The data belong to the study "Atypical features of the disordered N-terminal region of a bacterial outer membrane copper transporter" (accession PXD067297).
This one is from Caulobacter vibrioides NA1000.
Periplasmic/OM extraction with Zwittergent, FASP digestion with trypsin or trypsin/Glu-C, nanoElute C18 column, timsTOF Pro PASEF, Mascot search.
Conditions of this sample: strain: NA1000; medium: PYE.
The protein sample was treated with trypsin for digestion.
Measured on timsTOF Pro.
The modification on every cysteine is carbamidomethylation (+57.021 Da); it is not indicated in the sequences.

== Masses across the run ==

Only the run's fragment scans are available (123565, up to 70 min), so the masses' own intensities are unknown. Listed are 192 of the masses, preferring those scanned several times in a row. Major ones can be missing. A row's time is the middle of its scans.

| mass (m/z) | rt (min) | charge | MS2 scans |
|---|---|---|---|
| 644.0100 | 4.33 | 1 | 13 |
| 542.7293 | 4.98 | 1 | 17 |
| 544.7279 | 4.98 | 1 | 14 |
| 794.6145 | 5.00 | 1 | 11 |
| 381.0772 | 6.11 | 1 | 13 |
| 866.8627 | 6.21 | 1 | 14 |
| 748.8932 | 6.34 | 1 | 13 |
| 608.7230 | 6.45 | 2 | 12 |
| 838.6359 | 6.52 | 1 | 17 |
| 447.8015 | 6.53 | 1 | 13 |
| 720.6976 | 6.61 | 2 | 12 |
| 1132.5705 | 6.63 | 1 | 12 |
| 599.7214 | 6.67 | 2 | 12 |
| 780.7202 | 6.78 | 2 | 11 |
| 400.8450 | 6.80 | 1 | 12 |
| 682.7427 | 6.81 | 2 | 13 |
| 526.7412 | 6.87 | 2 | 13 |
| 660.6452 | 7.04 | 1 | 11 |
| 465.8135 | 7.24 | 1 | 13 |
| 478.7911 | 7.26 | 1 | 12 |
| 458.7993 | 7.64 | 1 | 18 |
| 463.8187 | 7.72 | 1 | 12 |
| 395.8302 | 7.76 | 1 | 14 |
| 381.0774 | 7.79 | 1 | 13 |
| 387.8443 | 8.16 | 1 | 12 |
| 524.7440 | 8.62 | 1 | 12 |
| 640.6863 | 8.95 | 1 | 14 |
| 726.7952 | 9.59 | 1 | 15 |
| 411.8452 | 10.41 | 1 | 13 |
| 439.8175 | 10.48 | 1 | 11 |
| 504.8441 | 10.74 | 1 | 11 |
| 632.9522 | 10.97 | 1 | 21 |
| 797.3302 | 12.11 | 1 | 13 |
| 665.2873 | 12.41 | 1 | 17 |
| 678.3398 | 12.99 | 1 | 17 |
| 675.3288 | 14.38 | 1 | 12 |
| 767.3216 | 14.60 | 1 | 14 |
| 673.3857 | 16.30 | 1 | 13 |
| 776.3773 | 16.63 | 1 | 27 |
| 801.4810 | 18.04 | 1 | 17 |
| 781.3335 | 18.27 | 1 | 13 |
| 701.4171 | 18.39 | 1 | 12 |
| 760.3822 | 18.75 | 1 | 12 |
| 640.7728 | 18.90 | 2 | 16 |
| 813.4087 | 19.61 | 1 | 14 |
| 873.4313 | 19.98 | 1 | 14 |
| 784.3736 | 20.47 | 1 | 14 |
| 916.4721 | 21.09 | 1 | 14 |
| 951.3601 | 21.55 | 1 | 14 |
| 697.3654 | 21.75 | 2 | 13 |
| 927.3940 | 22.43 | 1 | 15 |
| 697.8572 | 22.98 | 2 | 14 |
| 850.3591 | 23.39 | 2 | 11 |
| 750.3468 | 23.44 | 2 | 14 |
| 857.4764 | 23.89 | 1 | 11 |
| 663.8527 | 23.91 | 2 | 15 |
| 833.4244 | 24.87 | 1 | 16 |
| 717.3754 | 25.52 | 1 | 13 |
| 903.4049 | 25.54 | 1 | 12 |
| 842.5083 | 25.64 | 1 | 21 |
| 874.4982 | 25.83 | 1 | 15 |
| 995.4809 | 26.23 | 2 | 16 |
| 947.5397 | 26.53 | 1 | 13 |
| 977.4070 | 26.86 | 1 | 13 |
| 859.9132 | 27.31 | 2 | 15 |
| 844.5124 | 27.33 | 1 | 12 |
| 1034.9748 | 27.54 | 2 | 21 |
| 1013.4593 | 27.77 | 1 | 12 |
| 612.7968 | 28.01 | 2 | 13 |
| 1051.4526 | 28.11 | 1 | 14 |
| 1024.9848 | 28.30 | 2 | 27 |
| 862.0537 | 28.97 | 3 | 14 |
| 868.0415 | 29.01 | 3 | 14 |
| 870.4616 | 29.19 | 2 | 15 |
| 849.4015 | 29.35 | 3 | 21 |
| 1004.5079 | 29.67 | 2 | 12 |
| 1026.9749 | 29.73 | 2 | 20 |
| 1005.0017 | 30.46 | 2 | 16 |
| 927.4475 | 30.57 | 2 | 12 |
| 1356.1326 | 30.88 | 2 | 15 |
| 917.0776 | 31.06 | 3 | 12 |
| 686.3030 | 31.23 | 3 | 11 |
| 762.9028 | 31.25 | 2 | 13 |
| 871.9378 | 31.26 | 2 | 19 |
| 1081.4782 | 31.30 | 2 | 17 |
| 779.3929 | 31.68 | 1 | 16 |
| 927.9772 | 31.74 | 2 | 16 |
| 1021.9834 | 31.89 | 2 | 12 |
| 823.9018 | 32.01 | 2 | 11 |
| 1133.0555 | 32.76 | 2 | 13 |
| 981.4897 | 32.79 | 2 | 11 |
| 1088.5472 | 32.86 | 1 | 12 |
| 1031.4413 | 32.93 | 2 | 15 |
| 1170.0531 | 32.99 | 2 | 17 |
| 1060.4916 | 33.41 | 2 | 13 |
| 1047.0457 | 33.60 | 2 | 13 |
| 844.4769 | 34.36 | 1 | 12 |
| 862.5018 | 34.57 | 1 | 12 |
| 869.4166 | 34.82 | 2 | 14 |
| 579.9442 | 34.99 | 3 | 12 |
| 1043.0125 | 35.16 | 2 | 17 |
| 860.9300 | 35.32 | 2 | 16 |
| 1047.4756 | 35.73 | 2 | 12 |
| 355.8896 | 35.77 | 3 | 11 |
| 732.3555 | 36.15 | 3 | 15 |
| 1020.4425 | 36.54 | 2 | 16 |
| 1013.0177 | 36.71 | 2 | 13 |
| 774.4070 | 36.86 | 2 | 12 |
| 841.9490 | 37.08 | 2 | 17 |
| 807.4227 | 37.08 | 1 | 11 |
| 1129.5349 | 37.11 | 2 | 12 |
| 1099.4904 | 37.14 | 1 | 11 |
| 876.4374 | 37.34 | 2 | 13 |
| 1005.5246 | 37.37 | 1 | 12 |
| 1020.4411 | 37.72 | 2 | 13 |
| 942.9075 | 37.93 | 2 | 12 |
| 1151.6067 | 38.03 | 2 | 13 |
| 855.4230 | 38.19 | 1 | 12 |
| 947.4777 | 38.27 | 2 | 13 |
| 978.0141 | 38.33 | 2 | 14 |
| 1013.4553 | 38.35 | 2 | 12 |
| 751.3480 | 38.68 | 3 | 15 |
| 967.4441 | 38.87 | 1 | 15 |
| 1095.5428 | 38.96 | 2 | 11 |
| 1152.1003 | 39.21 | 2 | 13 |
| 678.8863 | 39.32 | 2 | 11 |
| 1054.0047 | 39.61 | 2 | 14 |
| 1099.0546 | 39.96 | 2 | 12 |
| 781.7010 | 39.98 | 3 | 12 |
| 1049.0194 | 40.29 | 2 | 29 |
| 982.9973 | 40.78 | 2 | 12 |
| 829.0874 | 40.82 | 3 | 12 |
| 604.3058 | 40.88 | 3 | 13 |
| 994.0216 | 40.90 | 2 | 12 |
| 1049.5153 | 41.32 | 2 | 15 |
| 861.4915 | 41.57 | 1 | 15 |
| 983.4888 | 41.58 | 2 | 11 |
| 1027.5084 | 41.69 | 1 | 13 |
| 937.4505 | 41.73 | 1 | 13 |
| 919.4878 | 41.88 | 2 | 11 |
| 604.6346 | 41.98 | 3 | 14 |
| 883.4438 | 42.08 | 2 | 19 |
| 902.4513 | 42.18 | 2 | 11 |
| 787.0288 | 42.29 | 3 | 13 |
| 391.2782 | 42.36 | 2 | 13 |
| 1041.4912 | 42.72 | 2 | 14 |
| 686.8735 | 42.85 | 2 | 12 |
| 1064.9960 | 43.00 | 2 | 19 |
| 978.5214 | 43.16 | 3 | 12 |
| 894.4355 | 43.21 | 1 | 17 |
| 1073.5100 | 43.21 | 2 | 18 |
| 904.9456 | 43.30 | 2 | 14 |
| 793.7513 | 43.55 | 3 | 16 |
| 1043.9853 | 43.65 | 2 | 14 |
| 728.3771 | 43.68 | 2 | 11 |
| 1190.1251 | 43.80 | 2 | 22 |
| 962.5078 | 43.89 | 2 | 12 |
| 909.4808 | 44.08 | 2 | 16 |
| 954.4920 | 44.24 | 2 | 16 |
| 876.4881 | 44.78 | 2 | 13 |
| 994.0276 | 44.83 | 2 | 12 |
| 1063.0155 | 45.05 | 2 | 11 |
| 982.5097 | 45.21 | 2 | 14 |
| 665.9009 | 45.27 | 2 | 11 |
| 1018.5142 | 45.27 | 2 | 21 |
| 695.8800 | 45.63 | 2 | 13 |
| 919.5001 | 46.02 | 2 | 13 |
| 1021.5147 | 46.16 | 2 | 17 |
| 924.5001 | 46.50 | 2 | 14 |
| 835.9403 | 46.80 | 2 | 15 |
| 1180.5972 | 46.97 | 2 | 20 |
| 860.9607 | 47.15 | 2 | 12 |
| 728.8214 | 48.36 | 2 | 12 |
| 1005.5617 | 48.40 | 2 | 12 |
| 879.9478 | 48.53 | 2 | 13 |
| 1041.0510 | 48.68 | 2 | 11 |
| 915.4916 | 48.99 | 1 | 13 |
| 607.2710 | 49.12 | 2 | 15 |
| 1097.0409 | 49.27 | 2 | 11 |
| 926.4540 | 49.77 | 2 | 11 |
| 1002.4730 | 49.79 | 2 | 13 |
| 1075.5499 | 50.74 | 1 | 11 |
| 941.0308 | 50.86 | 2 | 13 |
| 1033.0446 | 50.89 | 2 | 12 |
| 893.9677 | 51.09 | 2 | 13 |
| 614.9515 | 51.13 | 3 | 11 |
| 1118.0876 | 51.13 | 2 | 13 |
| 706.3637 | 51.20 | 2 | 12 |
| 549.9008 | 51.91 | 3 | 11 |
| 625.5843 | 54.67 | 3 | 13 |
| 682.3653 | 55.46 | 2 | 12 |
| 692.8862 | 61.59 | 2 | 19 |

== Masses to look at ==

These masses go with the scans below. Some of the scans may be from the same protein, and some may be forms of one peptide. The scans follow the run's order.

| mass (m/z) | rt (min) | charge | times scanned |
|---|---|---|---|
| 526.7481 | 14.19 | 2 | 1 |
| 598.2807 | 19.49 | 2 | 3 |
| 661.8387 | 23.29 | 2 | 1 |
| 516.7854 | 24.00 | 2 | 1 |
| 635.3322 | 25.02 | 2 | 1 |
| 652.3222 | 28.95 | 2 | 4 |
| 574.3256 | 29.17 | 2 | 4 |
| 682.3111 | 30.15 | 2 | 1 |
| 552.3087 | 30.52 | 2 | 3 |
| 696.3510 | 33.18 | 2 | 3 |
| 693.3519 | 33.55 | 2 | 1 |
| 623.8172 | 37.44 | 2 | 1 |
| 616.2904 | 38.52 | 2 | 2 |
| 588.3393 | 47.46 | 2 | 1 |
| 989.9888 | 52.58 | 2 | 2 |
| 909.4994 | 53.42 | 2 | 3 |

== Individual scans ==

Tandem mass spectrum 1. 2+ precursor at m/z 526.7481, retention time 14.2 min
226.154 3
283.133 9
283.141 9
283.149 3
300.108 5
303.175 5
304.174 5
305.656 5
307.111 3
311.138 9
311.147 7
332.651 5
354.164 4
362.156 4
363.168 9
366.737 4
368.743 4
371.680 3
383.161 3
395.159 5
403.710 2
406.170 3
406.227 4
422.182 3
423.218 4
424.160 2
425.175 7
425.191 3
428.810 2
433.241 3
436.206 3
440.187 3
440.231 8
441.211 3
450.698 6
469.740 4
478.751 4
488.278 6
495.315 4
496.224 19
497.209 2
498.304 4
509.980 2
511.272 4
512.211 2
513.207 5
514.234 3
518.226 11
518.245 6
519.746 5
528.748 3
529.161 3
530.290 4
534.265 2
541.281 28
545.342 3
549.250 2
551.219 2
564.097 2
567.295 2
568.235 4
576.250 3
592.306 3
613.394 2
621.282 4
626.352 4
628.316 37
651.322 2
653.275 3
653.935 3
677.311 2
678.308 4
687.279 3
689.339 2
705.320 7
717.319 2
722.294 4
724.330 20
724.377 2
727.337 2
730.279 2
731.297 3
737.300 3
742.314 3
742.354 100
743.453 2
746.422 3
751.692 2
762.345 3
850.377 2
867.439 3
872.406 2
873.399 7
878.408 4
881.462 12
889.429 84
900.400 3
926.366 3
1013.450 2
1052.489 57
ID: YFNSTHGAR
Confidence in the match: 99%
Annotated peaks:
303.175,y3
440.231,y4
541.281,y5
628.316,y6
742.354,y7
371.680,y7^2+
889.429,y8
311.138,b2
425.175,b3
512.211,b4
305.656,y6-H2O^2+
724.330,y7-H2O
363.168,y7-NH3^2+
872.406,y8-NH3
436.206,y8-H2O^2+
283.141,a2
518.226,p-NH3^2+
1052.489,p
440.187,internal NSTH

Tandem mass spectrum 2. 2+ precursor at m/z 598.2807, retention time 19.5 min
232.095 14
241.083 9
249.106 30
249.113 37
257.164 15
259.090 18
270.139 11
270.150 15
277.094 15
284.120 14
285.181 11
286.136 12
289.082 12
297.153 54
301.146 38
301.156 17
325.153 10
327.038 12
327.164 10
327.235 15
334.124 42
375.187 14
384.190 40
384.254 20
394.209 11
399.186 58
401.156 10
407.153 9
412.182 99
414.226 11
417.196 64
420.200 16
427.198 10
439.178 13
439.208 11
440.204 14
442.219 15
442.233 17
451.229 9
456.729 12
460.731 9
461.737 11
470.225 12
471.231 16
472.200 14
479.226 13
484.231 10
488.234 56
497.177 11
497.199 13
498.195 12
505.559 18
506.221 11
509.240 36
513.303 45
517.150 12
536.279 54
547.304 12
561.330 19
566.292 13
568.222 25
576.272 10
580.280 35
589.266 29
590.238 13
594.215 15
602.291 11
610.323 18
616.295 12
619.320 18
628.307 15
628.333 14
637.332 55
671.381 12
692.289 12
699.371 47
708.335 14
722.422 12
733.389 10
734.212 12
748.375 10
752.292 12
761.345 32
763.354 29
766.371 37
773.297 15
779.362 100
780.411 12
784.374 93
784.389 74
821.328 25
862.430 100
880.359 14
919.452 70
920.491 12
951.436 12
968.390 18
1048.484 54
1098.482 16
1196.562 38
ID: VKVGEDAYGEE
Confidence in the match: 99%
Annotated peaks:
334.124,y3
568.222,y5
968.390,y9
327.235,b3
384.254,b4
513.303,b5
628.333,b6
699.371,b7
862.430,b8
919.452,b9
1048.484,b10
259.090,y2-H2O
610.323,b6-H2O
451.229,b9-H2O^2+
589.266,p-H2O^2+
407.153,internal DAYG

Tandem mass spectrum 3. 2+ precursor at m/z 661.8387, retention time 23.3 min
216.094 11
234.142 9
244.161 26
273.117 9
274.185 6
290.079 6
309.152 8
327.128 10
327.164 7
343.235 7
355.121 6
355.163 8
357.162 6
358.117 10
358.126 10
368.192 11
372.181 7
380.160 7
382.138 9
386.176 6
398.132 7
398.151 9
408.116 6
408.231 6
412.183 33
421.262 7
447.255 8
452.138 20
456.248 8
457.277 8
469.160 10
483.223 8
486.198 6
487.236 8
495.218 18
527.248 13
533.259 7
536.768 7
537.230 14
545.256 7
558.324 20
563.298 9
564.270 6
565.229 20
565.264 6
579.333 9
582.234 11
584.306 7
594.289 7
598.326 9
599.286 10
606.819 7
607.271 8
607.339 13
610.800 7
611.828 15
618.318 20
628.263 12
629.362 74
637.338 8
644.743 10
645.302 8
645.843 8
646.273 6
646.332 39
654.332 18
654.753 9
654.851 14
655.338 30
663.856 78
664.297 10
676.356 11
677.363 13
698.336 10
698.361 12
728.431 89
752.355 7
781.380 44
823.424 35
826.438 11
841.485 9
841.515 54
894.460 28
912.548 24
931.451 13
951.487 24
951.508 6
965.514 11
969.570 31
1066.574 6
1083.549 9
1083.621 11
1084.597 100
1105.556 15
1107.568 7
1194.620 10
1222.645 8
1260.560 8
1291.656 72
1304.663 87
ID: QSGVGAFTQGGVSK
Confidence in the match: 90%
Annotated peaks:
234.142,y2
447.255,y5
676.356,y7
823.424,y8
894.460,y9
951.487,y10
1107.568,y12
1194.620,y13
216.094,b2
273.117,b3
372.181,b4
355.163,b4-NH3
412.183,b5-NH3
483.223,b6-NH3

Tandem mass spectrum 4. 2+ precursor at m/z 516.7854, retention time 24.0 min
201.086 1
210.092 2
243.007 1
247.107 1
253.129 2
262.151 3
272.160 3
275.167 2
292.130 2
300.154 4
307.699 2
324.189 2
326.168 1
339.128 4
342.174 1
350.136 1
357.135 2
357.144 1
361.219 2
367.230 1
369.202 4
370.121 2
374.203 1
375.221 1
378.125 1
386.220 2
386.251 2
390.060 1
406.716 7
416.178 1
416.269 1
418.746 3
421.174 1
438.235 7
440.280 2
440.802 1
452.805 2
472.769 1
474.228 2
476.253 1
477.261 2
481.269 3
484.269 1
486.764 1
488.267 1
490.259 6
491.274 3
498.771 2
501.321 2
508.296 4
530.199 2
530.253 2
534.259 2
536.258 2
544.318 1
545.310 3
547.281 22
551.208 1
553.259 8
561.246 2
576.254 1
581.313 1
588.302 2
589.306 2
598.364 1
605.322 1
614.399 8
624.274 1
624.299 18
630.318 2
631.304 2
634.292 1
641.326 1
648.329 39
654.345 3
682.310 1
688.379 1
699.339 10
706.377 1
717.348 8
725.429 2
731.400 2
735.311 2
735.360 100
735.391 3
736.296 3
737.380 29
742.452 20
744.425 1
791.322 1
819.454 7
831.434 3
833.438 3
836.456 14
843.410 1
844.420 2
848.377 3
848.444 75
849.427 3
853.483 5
ID: ALISTGEVSR
Confidence in the match: 99%
Annotated peaks:
262.151,y2
361.219,y3
490.259,y4
547.281,y5
648.329,y6
735.360,y7
848.444,y8
481.269,y9^2+
530.253,y5-NH3
630.318,y6-H2O
631.304,y6-NH3
717.348,y7-H2O
367.230,b4-H2O
654.345,b7-H2O

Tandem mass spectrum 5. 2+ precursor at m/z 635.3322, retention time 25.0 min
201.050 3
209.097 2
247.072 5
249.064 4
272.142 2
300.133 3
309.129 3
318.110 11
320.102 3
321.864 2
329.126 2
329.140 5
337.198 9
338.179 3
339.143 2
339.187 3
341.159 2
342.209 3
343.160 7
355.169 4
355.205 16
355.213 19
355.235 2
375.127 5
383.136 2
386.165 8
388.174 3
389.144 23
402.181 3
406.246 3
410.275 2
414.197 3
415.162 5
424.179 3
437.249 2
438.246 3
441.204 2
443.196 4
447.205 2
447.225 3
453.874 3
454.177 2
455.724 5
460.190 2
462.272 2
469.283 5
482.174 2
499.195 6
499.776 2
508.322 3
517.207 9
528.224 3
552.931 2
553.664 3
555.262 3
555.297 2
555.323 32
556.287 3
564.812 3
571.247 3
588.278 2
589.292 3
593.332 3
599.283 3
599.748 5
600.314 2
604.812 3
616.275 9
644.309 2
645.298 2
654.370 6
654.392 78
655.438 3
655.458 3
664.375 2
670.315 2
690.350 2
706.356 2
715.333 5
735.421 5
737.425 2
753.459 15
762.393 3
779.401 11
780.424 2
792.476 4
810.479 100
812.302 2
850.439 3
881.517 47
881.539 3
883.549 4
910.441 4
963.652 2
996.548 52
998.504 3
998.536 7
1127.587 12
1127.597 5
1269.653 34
ID: AAMDAGVVSLHAK
Confidence in the match: 99%
Annotated peaks:
355.205,y3
555.323,y5
654.392,y6
753.459,y7
810.479,y8
881.517,y9
996.548,y10
1127.587,y11
389.144,b4
460.190,b5
517.207,b6
616.275,b7
715.333,b8
337.198,y3-H2O
338.179,y3-NH3
792.476,y8-H2O
555.297,y11-H2O^2+
499.195,b6-H2O
588.278,a7
1269.653,p
247.072,internal MD
318.110,internal AMD
343.160,internal DAGV
437.249,internal VSLH

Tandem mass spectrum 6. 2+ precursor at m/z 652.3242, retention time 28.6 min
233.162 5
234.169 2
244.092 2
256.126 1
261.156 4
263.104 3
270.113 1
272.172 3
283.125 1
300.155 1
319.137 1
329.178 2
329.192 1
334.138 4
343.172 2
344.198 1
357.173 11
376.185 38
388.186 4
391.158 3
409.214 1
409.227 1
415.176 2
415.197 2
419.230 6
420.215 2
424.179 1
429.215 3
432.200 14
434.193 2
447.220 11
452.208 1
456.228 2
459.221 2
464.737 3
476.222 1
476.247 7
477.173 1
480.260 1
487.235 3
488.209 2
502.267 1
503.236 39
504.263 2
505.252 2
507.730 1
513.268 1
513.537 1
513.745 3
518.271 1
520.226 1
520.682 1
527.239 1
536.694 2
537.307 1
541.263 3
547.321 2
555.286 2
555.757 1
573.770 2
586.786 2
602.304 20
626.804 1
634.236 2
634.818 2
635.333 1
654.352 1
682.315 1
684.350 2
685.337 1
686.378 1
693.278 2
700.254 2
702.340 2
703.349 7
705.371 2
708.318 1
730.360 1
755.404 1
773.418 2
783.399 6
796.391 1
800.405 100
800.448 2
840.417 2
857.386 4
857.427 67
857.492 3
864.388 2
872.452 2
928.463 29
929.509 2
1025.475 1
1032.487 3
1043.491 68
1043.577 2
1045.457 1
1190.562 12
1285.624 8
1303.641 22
ID: LFDAGPTVACPR
Confidence in the match: 99%
Annotated peaks:
272.172,y2
432.200,y3
503.236,y4
602.304,y5
703.349,y6
800.405,y7
857.427,y8
429.215,y8^2+
928.463,y9
464.737,y9^2+
1043.491,y10
1190.562,y11
261.156,b2
376.185,b3
447.220,b4
702.340,b7
872.452,b9
1032.487,b10
415.176,y3-NH3
685.337,y6-H2O
343.172,y6-H2O^2+
840.417,y8-NH3
420.215,y8-H2O^2+
456.228,y9-NH3^2+
1025.475,y10-H2O
513.745,y10-NH3^2+
586.786,y11-H2O^2+
783.399,b8-H2O
233.162,a2
419.230,a4
1303.641,p
244.092,internal DAG
256.126,internal GPT
263.104,internal FD
334.138,internal FDA
391.158,internal FDAG

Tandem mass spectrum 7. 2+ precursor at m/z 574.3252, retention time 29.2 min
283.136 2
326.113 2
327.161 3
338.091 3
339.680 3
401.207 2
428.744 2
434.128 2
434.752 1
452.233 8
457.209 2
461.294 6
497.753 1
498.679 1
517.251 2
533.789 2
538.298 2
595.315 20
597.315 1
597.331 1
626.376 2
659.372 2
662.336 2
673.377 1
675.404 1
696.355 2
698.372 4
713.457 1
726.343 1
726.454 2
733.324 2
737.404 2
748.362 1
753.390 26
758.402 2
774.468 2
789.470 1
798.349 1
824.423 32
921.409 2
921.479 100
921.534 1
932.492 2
ID: LIPAGTGSYLR
Confidence in the match: 99%
Annotated peaks:
538.298,y4
595.315,y5
696.355,y6
753.390,y7
824.423,y8
921.479,y9
339.680,y6-H2O^2+
452.233,y9-H2O^2+

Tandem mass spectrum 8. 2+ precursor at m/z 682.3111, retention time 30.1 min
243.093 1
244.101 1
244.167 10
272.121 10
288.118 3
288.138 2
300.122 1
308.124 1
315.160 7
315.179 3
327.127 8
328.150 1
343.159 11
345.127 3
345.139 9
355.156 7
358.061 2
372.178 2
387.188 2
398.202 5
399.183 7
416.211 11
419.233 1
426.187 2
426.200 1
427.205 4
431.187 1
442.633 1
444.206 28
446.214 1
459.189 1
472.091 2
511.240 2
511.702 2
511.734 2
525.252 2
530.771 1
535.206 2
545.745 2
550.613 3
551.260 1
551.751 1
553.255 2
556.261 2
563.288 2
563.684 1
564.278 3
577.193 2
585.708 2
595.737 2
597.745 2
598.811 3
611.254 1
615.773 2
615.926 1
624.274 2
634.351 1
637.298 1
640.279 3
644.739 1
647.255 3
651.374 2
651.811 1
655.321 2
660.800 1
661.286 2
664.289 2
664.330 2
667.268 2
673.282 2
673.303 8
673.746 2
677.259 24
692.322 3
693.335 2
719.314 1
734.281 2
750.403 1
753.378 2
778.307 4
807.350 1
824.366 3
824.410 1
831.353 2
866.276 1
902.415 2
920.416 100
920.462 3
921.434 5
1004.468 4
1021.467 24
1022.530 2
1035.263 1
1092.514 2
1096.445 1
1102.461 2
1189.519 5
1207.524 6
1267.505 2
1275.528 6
ID: GVDATPMEGFDPK
Confidence in the match: 95%
Annotated peaks:
244.167,y2
563.288,y5
692.322,y6
920.416,y8
1021.467,y9
511.240,y9^2+
1092.514,y10
1207.524,y11
272.121,b3
343.159,b4
444.206,b5
902.415,y8-H2O
1189.519,y11-H2O
426.200,b5-H2O
1102.461,b11-H2O
416.211,a5
673.303,p-H2O^2+
288.118,internal DAT
387.188,internal VDAT
459.189,internal TPME
677.259,internal PMEGFD

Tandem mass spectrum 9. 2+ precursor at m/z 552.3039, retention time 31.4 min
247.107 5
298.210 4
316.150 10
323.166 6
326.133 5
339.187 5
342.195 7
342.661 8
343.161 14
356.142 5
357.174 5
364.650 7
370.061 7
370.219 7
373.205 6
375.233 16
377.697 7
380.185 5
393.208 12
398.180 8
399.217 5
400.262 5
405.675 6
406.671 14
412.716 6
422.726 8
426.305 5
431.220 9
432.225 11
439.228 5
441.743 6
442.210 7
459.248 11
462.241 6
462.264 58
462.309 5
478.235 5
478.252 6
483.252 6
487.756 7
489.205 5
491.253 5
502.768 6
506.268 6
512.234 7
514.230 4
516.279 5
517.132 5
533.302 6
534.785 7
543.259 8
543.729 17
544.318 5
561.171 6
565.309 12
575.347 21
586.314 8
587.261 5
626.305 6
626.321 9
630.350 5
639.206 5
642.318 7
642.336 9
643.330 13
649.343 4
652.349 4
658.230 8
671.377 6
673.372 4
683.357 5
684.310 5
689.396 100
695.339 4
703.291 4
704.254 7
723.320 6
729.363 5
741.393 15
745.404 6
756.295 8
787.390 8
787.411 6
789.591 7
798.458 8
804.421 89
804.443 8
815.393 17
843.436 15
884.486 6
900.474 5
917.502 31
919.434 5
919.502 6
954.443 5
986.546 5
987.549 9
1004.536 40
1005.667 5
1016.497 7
ID: no peptide assigned

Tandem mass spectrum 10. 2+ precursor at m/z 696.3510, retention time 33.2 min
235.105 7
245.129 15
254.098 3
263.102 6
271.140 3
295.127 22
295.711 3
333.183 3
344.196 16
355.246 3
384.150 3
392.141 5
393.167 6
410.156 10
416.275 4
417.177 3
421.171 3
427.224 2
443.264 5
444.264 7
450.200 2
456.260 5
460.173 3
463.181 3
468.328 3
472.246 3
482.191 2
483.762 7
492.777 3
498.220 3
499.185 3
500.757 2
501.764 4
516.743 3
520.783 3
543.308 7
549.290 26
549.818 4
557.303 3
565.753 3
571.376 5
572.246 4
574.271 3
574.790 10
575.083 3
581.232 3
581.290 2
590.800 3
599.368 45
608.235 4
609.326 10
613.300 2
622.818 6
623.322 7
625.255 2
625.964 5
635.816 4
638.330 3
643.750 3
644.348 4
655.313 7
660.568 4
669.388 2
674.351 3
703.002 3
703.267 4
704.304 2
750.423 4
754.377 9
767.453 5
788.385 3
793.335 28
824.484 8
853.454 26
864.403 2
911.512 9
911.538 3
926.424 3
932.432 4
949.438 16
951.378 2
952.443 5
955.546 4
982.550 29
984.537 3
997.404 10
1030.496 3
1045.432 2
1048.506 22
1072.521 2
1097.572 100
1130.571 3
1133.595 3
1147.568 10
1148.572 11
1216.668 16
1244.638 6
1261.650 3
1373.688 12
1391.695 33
ID: MLVVRPAGSADFE
Confidence in the match: 99%
Annotated peaks:
295.127,y2
410.156,y3
625.255,y6
793.335,y8
949.438,y9
1048.506,y10
1147.568,y11
245.129,b2
344.196,b3
443.264,b4
599.368,b5
767.453,b7
824.484,b8
911.512,b9
456.260,b9^2+
982.550,b10
1097.572,b11
549.290,b11^2+
1244.638,b12
622.818,b12^2+
392.141,y3-H2O
463.181,y4-H2O
1030.496,y10-H2O
750.423,b7-NH3
571.376,a5
1391.695,p
235.105,internal DF-CO
263.102,internal DF
355.246,internal VVR
421.171,internal SADF
468.328,internal LVVR
623.322,b12^2+ isotope
1148.572,y11 isotope

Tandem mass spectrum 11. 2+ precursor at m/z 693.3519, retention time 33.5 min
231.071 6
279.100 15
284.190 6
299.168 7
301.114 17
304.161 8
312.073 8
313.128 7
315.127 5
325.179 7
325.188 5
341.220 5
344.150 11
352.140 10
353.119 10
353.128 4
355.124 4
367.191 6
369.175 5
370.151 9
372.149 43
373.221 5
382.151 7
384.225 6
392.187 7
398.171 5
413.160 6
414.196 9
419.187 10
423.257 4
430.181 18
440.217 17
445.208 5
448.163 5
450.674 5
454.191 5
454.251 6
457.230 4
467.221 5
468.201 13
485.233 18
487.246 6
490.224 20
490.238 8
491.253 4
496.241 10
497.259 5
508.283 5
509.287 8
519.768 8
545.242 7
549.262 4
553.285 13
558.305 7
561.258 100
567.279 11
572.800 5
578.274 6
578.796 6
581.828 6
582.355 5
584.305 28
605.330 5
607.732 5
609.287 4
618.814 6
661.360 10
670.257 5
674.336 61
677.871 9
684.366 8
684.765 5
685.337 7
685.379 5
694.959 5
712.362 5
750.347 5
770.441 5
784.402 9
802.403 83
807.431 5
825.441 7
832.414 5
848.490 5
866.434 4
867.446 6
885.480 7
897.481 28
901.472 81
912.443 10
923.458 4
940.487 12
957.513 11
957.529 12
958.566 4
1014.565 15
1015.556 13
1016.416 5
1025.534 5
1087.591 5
ID: ADNALVQLAADER
Confidence in the match: 99%
Annotated peaks:
304.161,y2
419.187,y3
490.224,y4
561.258,y5
674.336,y6
802.403,y7
901.472,y8
1014.565,y9
301.114,b3
372.149,b4
485.233,b5
584.305,b6
712.362,b7
825.441,b8
784.402,y7-H2O
355.124,b4-NH3
467.221,b5-H2O
468.201,b5-NH3
567.279,b6-NH3
807.431,b8-H2O
684.366,a7
299.168,internal NAL
341.220,internal LVQ
384.225,internal QLAA
414.196,internal DNAL

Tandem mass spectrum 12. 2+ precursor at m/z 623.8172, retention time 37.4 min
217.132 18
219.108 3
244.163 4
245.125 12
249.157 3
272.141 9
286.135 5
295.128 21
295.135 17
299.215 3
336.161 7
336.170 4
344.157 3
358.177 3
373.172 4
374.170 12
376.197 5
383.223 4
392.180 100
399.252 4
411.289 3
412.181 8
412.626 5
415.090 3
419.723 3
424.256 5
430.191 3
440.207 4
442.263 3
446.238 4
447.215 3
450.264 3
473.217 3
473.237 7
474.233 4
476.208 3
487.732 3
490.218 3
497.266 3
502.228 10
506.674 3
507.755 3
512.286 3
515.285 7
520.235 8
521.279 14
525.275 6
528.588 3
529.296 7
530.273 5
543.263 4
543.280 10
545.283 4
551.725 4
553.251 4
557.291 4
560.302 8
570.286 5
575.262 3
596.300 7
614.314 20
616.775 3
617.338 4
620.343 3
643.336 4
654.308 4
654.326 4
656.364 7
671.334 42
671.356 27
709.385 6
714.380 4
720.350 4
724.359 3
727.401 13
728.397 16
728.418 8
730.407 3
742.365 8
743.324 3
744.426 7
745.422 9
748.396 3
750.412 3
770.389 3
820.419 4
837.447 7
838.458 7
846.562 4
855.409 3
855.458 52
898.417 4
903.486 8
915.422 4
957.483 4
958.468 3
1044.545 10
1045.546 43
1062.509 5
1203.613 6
ID: LAPTSSGLQPFE
Confidence in the match: 99%
Annotated peaks:
295.128,y2
392.180,y3
520.235,y4
1062.509,y10
383.223,b4
557.291,b6
614.314,b7
727.401,b8
855.458,b9
374.170,y3-H2O
502.228,y4-H2O
596.300,b7-H2O
709.385,b8-H2O
837.447,b9-H2O
529.296,a6
373.172,internal PTSS
430.191,internal PTSSG
543.280,internal PTSSGL
838.458,b9-H2O isotope

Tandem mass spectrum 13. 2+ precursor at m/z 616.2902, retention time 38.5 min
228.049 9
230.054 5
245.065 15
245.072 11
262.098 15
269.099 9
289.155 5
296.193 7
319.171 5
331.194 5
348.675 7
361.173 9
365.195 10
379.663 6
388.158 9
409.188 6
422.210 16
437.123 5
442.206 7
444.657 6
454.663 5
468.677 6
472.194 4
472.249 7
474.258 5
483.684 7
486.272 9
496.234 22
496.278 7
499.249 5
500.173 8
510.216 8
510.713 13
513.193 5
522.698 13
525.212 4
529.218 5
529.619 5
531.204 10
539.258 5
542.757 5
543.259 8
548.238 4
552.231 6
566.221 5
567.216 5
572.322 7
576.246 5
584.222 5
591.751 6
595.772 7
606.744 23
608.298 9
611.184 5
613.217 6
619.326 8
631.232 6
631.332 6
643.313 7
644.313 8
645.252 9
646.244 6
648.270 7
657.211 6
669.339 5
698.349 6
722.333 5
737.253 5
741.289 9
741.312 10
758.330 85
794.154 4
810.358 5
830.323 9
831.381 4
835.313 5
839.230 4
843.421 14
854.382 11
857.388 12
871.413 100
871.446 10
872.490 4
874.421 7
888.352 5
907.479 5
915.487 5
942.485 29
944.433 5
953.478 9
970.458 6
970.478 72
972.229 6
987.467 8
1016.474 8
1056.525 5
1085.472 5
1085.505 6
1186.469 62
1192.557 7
ID: INHMFDLVNE
Confidence in the match: 99%
Annotated peaks:
262.098,y2
361.173,y3
474.258,y4
365.195,b3
496.234,b4
643.313,b5
758.330,b6
379.663,b6^2+
871.413,b7
970.478,b8
542.757,b9^2+
245.072,y2-NH3
741.312,b6-NH3
854.382,b7-NH3
843.421,a7
942.485,a8
531.204,internal HMFD

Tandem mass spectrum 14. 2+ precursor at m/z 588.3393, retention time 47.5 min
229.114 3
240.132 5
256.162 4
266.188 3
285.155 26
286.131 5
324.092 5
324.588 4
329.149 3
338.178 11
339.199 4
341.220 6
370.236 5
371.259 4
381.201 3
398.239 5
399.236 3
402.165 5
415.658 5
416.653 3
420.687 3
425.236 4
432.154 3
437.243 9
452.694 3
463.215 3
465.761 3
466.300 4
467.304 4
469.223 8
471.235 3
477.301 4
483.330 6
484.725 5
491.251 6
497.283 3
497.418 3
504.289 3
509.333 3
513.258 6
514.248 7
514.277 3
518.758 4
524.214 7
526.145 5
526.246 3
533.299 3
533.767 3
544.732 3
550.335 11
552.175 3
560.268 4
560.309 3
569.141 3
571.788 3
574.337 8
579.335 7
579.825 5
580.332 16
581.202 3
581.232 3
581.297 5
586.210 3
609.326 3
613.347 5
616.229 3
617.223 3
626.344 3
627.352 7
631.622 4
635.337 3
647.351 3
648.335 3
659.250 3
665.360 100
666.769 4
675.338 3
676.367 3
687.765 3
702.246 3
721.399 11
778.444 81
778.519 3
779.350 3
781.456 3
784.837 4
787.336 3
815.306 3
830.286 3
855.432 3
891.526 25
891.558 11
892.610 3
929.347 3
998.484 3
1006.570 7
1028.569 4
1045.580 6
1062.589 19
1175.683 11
ID: IGNLIDIVYR
Confidence in the match: 99%
Annotated peaks:
338.178,y2
550.335,y4
665.360,y5
778.444,y6
891.526,y7
1062.589,y9
285.155,b3
398.239,b4
626.344,b6
647.351,y5-H2O
648.335,y5-NH3
609.326,b6-NH3
579.335,p-H2O^2+
579.825,p-NH3^2+
341.220,internal NLI
491.251,internal DIVY

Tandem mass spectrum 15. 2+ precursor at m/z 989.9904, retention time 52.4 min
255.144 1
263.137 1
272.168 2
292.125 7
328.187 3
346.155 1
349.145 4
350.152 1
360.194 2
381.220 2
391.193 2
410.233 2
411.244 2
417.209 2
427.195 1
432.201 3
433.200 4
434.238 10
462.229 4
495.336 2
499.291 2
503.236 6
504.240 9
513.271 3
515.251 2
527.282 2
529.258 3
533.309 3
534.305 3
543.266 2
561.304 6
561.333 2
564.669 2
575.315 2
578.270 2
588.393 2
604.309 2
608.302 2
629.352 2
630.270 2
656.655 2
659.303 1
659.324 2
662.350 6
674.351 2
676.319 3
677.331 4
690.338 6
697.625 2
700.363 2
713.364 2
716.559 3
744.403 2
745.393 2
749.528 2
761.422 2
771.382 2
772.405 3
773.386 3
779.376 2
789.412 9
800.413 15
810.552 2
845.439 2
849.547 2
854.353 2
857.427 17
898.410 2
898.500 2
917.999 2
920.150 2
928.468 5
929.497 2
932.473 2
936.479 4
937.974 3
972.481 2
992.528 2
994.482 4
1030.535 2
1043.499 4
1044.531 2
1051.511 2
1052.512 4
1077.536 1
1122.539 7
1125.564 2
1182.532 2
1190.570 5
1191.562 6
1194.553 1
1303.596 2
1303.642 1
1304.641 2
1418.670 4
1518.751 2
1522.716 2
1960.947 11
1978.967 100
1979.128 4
Against scan 6, this peptide measures about 675.33 Da heavier. The peaks in common include scan 6's y2, y3, y4, y7, y8, y9, y10 and y11. Shifted by that mass: that scan's b2 to 936.479 (b8 here), b3 to 1051.511 (b9 here), b4 to 1122.539 (b10 here).
ID: YQGLVDLFDAGPTVACPR
Confidence in the match: 99%
Annotated peaks:
272.168,y2
432.201,y3
503.236,y4
800.413,y7
857.427,y8
928.468,y9
1043.499,y10
1190.570,y11
1303.642,y12
1418.670,y13
292.125,b2
349.145,b3
462.229,b4
561.304,b5
676.319,b6
789.412,b7
936.479,b8
1051.511,b9
1122.539,b10
255.144,y2-NH3
659.303,b6-NH3
434.238,a4
533.309,a5
1978.967,p
328.187,internal LVD
1304.641,y12 isotope

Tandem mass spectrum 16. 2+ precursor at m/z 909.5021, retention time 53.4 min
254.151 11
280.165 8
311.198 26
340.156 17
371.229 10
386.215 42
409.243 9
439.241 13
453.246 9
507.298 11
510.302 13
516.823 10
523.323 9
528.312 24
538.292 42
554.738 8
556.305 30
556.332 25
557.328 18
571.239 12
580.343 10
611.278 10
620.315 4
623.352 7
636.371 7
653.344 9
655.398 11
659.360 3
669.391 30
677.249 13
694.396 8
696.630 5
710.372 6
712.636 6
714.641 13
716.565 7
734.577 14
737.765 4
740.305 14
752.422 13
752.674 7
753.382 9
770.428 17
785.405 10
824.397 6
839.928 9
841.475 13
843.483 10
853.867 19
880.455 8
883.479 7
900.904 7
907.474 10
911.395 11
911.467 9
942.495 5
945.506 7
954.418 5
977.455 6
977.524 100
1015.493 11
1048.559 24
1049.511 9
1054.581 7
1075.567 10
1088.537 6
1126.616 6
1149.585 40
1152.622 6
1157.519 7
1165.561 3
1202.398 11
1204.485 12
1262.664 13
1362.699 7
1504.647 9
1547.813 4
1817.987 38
ID: VTAAGGVITAPIFSFPGGR
Confidence in the match: 90%
Annotated peaks:
386.215,y4
620.315,y6
880.455,y8
977.524,y9
1048.559,y10
1149.585,y11
556.305,b7
669.391,b8
770.428,b9
841.475,b10
254.151,b3-H2O
538.292,b7-H2O
752.422,b9-H2O
528.312,a7
1817.987,p
371.229,internal GVIT

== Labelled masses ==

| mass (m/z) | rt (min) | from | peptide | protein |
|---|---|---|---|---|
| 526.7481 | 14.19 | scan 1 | YFNSTHGAR | rpoC |
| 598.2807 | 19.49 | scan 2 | VKVGEDAYGEE | Arginine N-succinyltransferase, beta chain (A0A0H3CA03) |
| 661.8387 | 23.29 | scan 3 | QSGVGAFTQGGVSK | Outer membrane protein oprM (A0A0H3CB93) |
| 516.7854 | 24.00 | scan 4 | ALISTGEVSR | Arginine N-succinyltransferase, beta chain (A0A0H3CA03) |
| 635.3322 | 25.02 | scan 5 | AAMDAGVVSLHAK | rpoC |
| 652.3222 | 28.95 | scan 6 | LFDAGPTVACPR | Arginine N-succinyltransferase, beta chain (A0A0H3CA03) |
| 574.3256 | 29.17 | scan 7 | LIPAGTGSYLR | rpoC |
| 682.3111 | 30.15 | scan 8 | GVDATPMEGFDPK | NAD(P)H:FMN oxidoreductase family protein (A0A0H3C7J6) |
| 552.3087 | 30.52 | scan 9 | unknown | - |
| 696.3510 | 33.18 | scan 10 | MLVVRPAGSADFE | Arginine N-succinyltransferase, beta chain (A0A0H3CA03) |
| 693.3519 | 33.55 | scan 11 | ADNALVQLAADER | Outer membrane protein oprM (A0A0H3CB93) |
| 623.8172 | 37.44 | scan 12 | LAPTSSGLQPFE | NAD(P)H:FMN oxidoreductase family protein (A0A0H3C7J6) |
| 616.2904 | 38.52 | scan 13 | INHMFDLVNE | NAD(P)H:FMN oxidoreductase family protein (A0A0H3C7J6) |
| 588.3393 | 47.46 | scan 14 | IGNLIDIVYR | rpoC |
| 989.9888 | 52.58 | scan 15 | YQGLVDLFDAGPTVACPR | Arginine N-succinyltransferase, beta chain (A0A0H3CA03) |
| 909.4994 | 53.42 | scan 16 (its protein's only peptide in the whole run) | VTAAGGVITAPIFSFPGGR | mmcA (rests on one peptide) |

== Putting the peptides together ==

- Scans 1, 5, 7 and 14: 4 peptides of DNA-directed RNA polymerase subunit beta' (rpoC, Q9AAU1). These scans cover residues 537-549, 601-610, 768-776 and 1352-1362 of its 1396 residues.
- Scans 2, 4, 6, 10 and 15: 5 peptides of Arginine N-succinyltransferase, beta chain (CCNA_01678, A0A0H3CA03). These scans cover residues 1-13, 246-263 and 277-297 of its 334 residues.
- Scans 3 and 11: 2 peptides of Outer membrane protein oprM (CCNA_03299, A0A0H3CB93). These scans cover residues 136-149 and 410-422 of its 503 residues.
- Scans 8, 12 and 13: 3 peptides of NAD(P)H:FMN oxidoreductase family protein (CCNA_01516, A0A0H3C7J6). These scans cover residues 35-46, 89-98 and 149-161 of its 210 residues.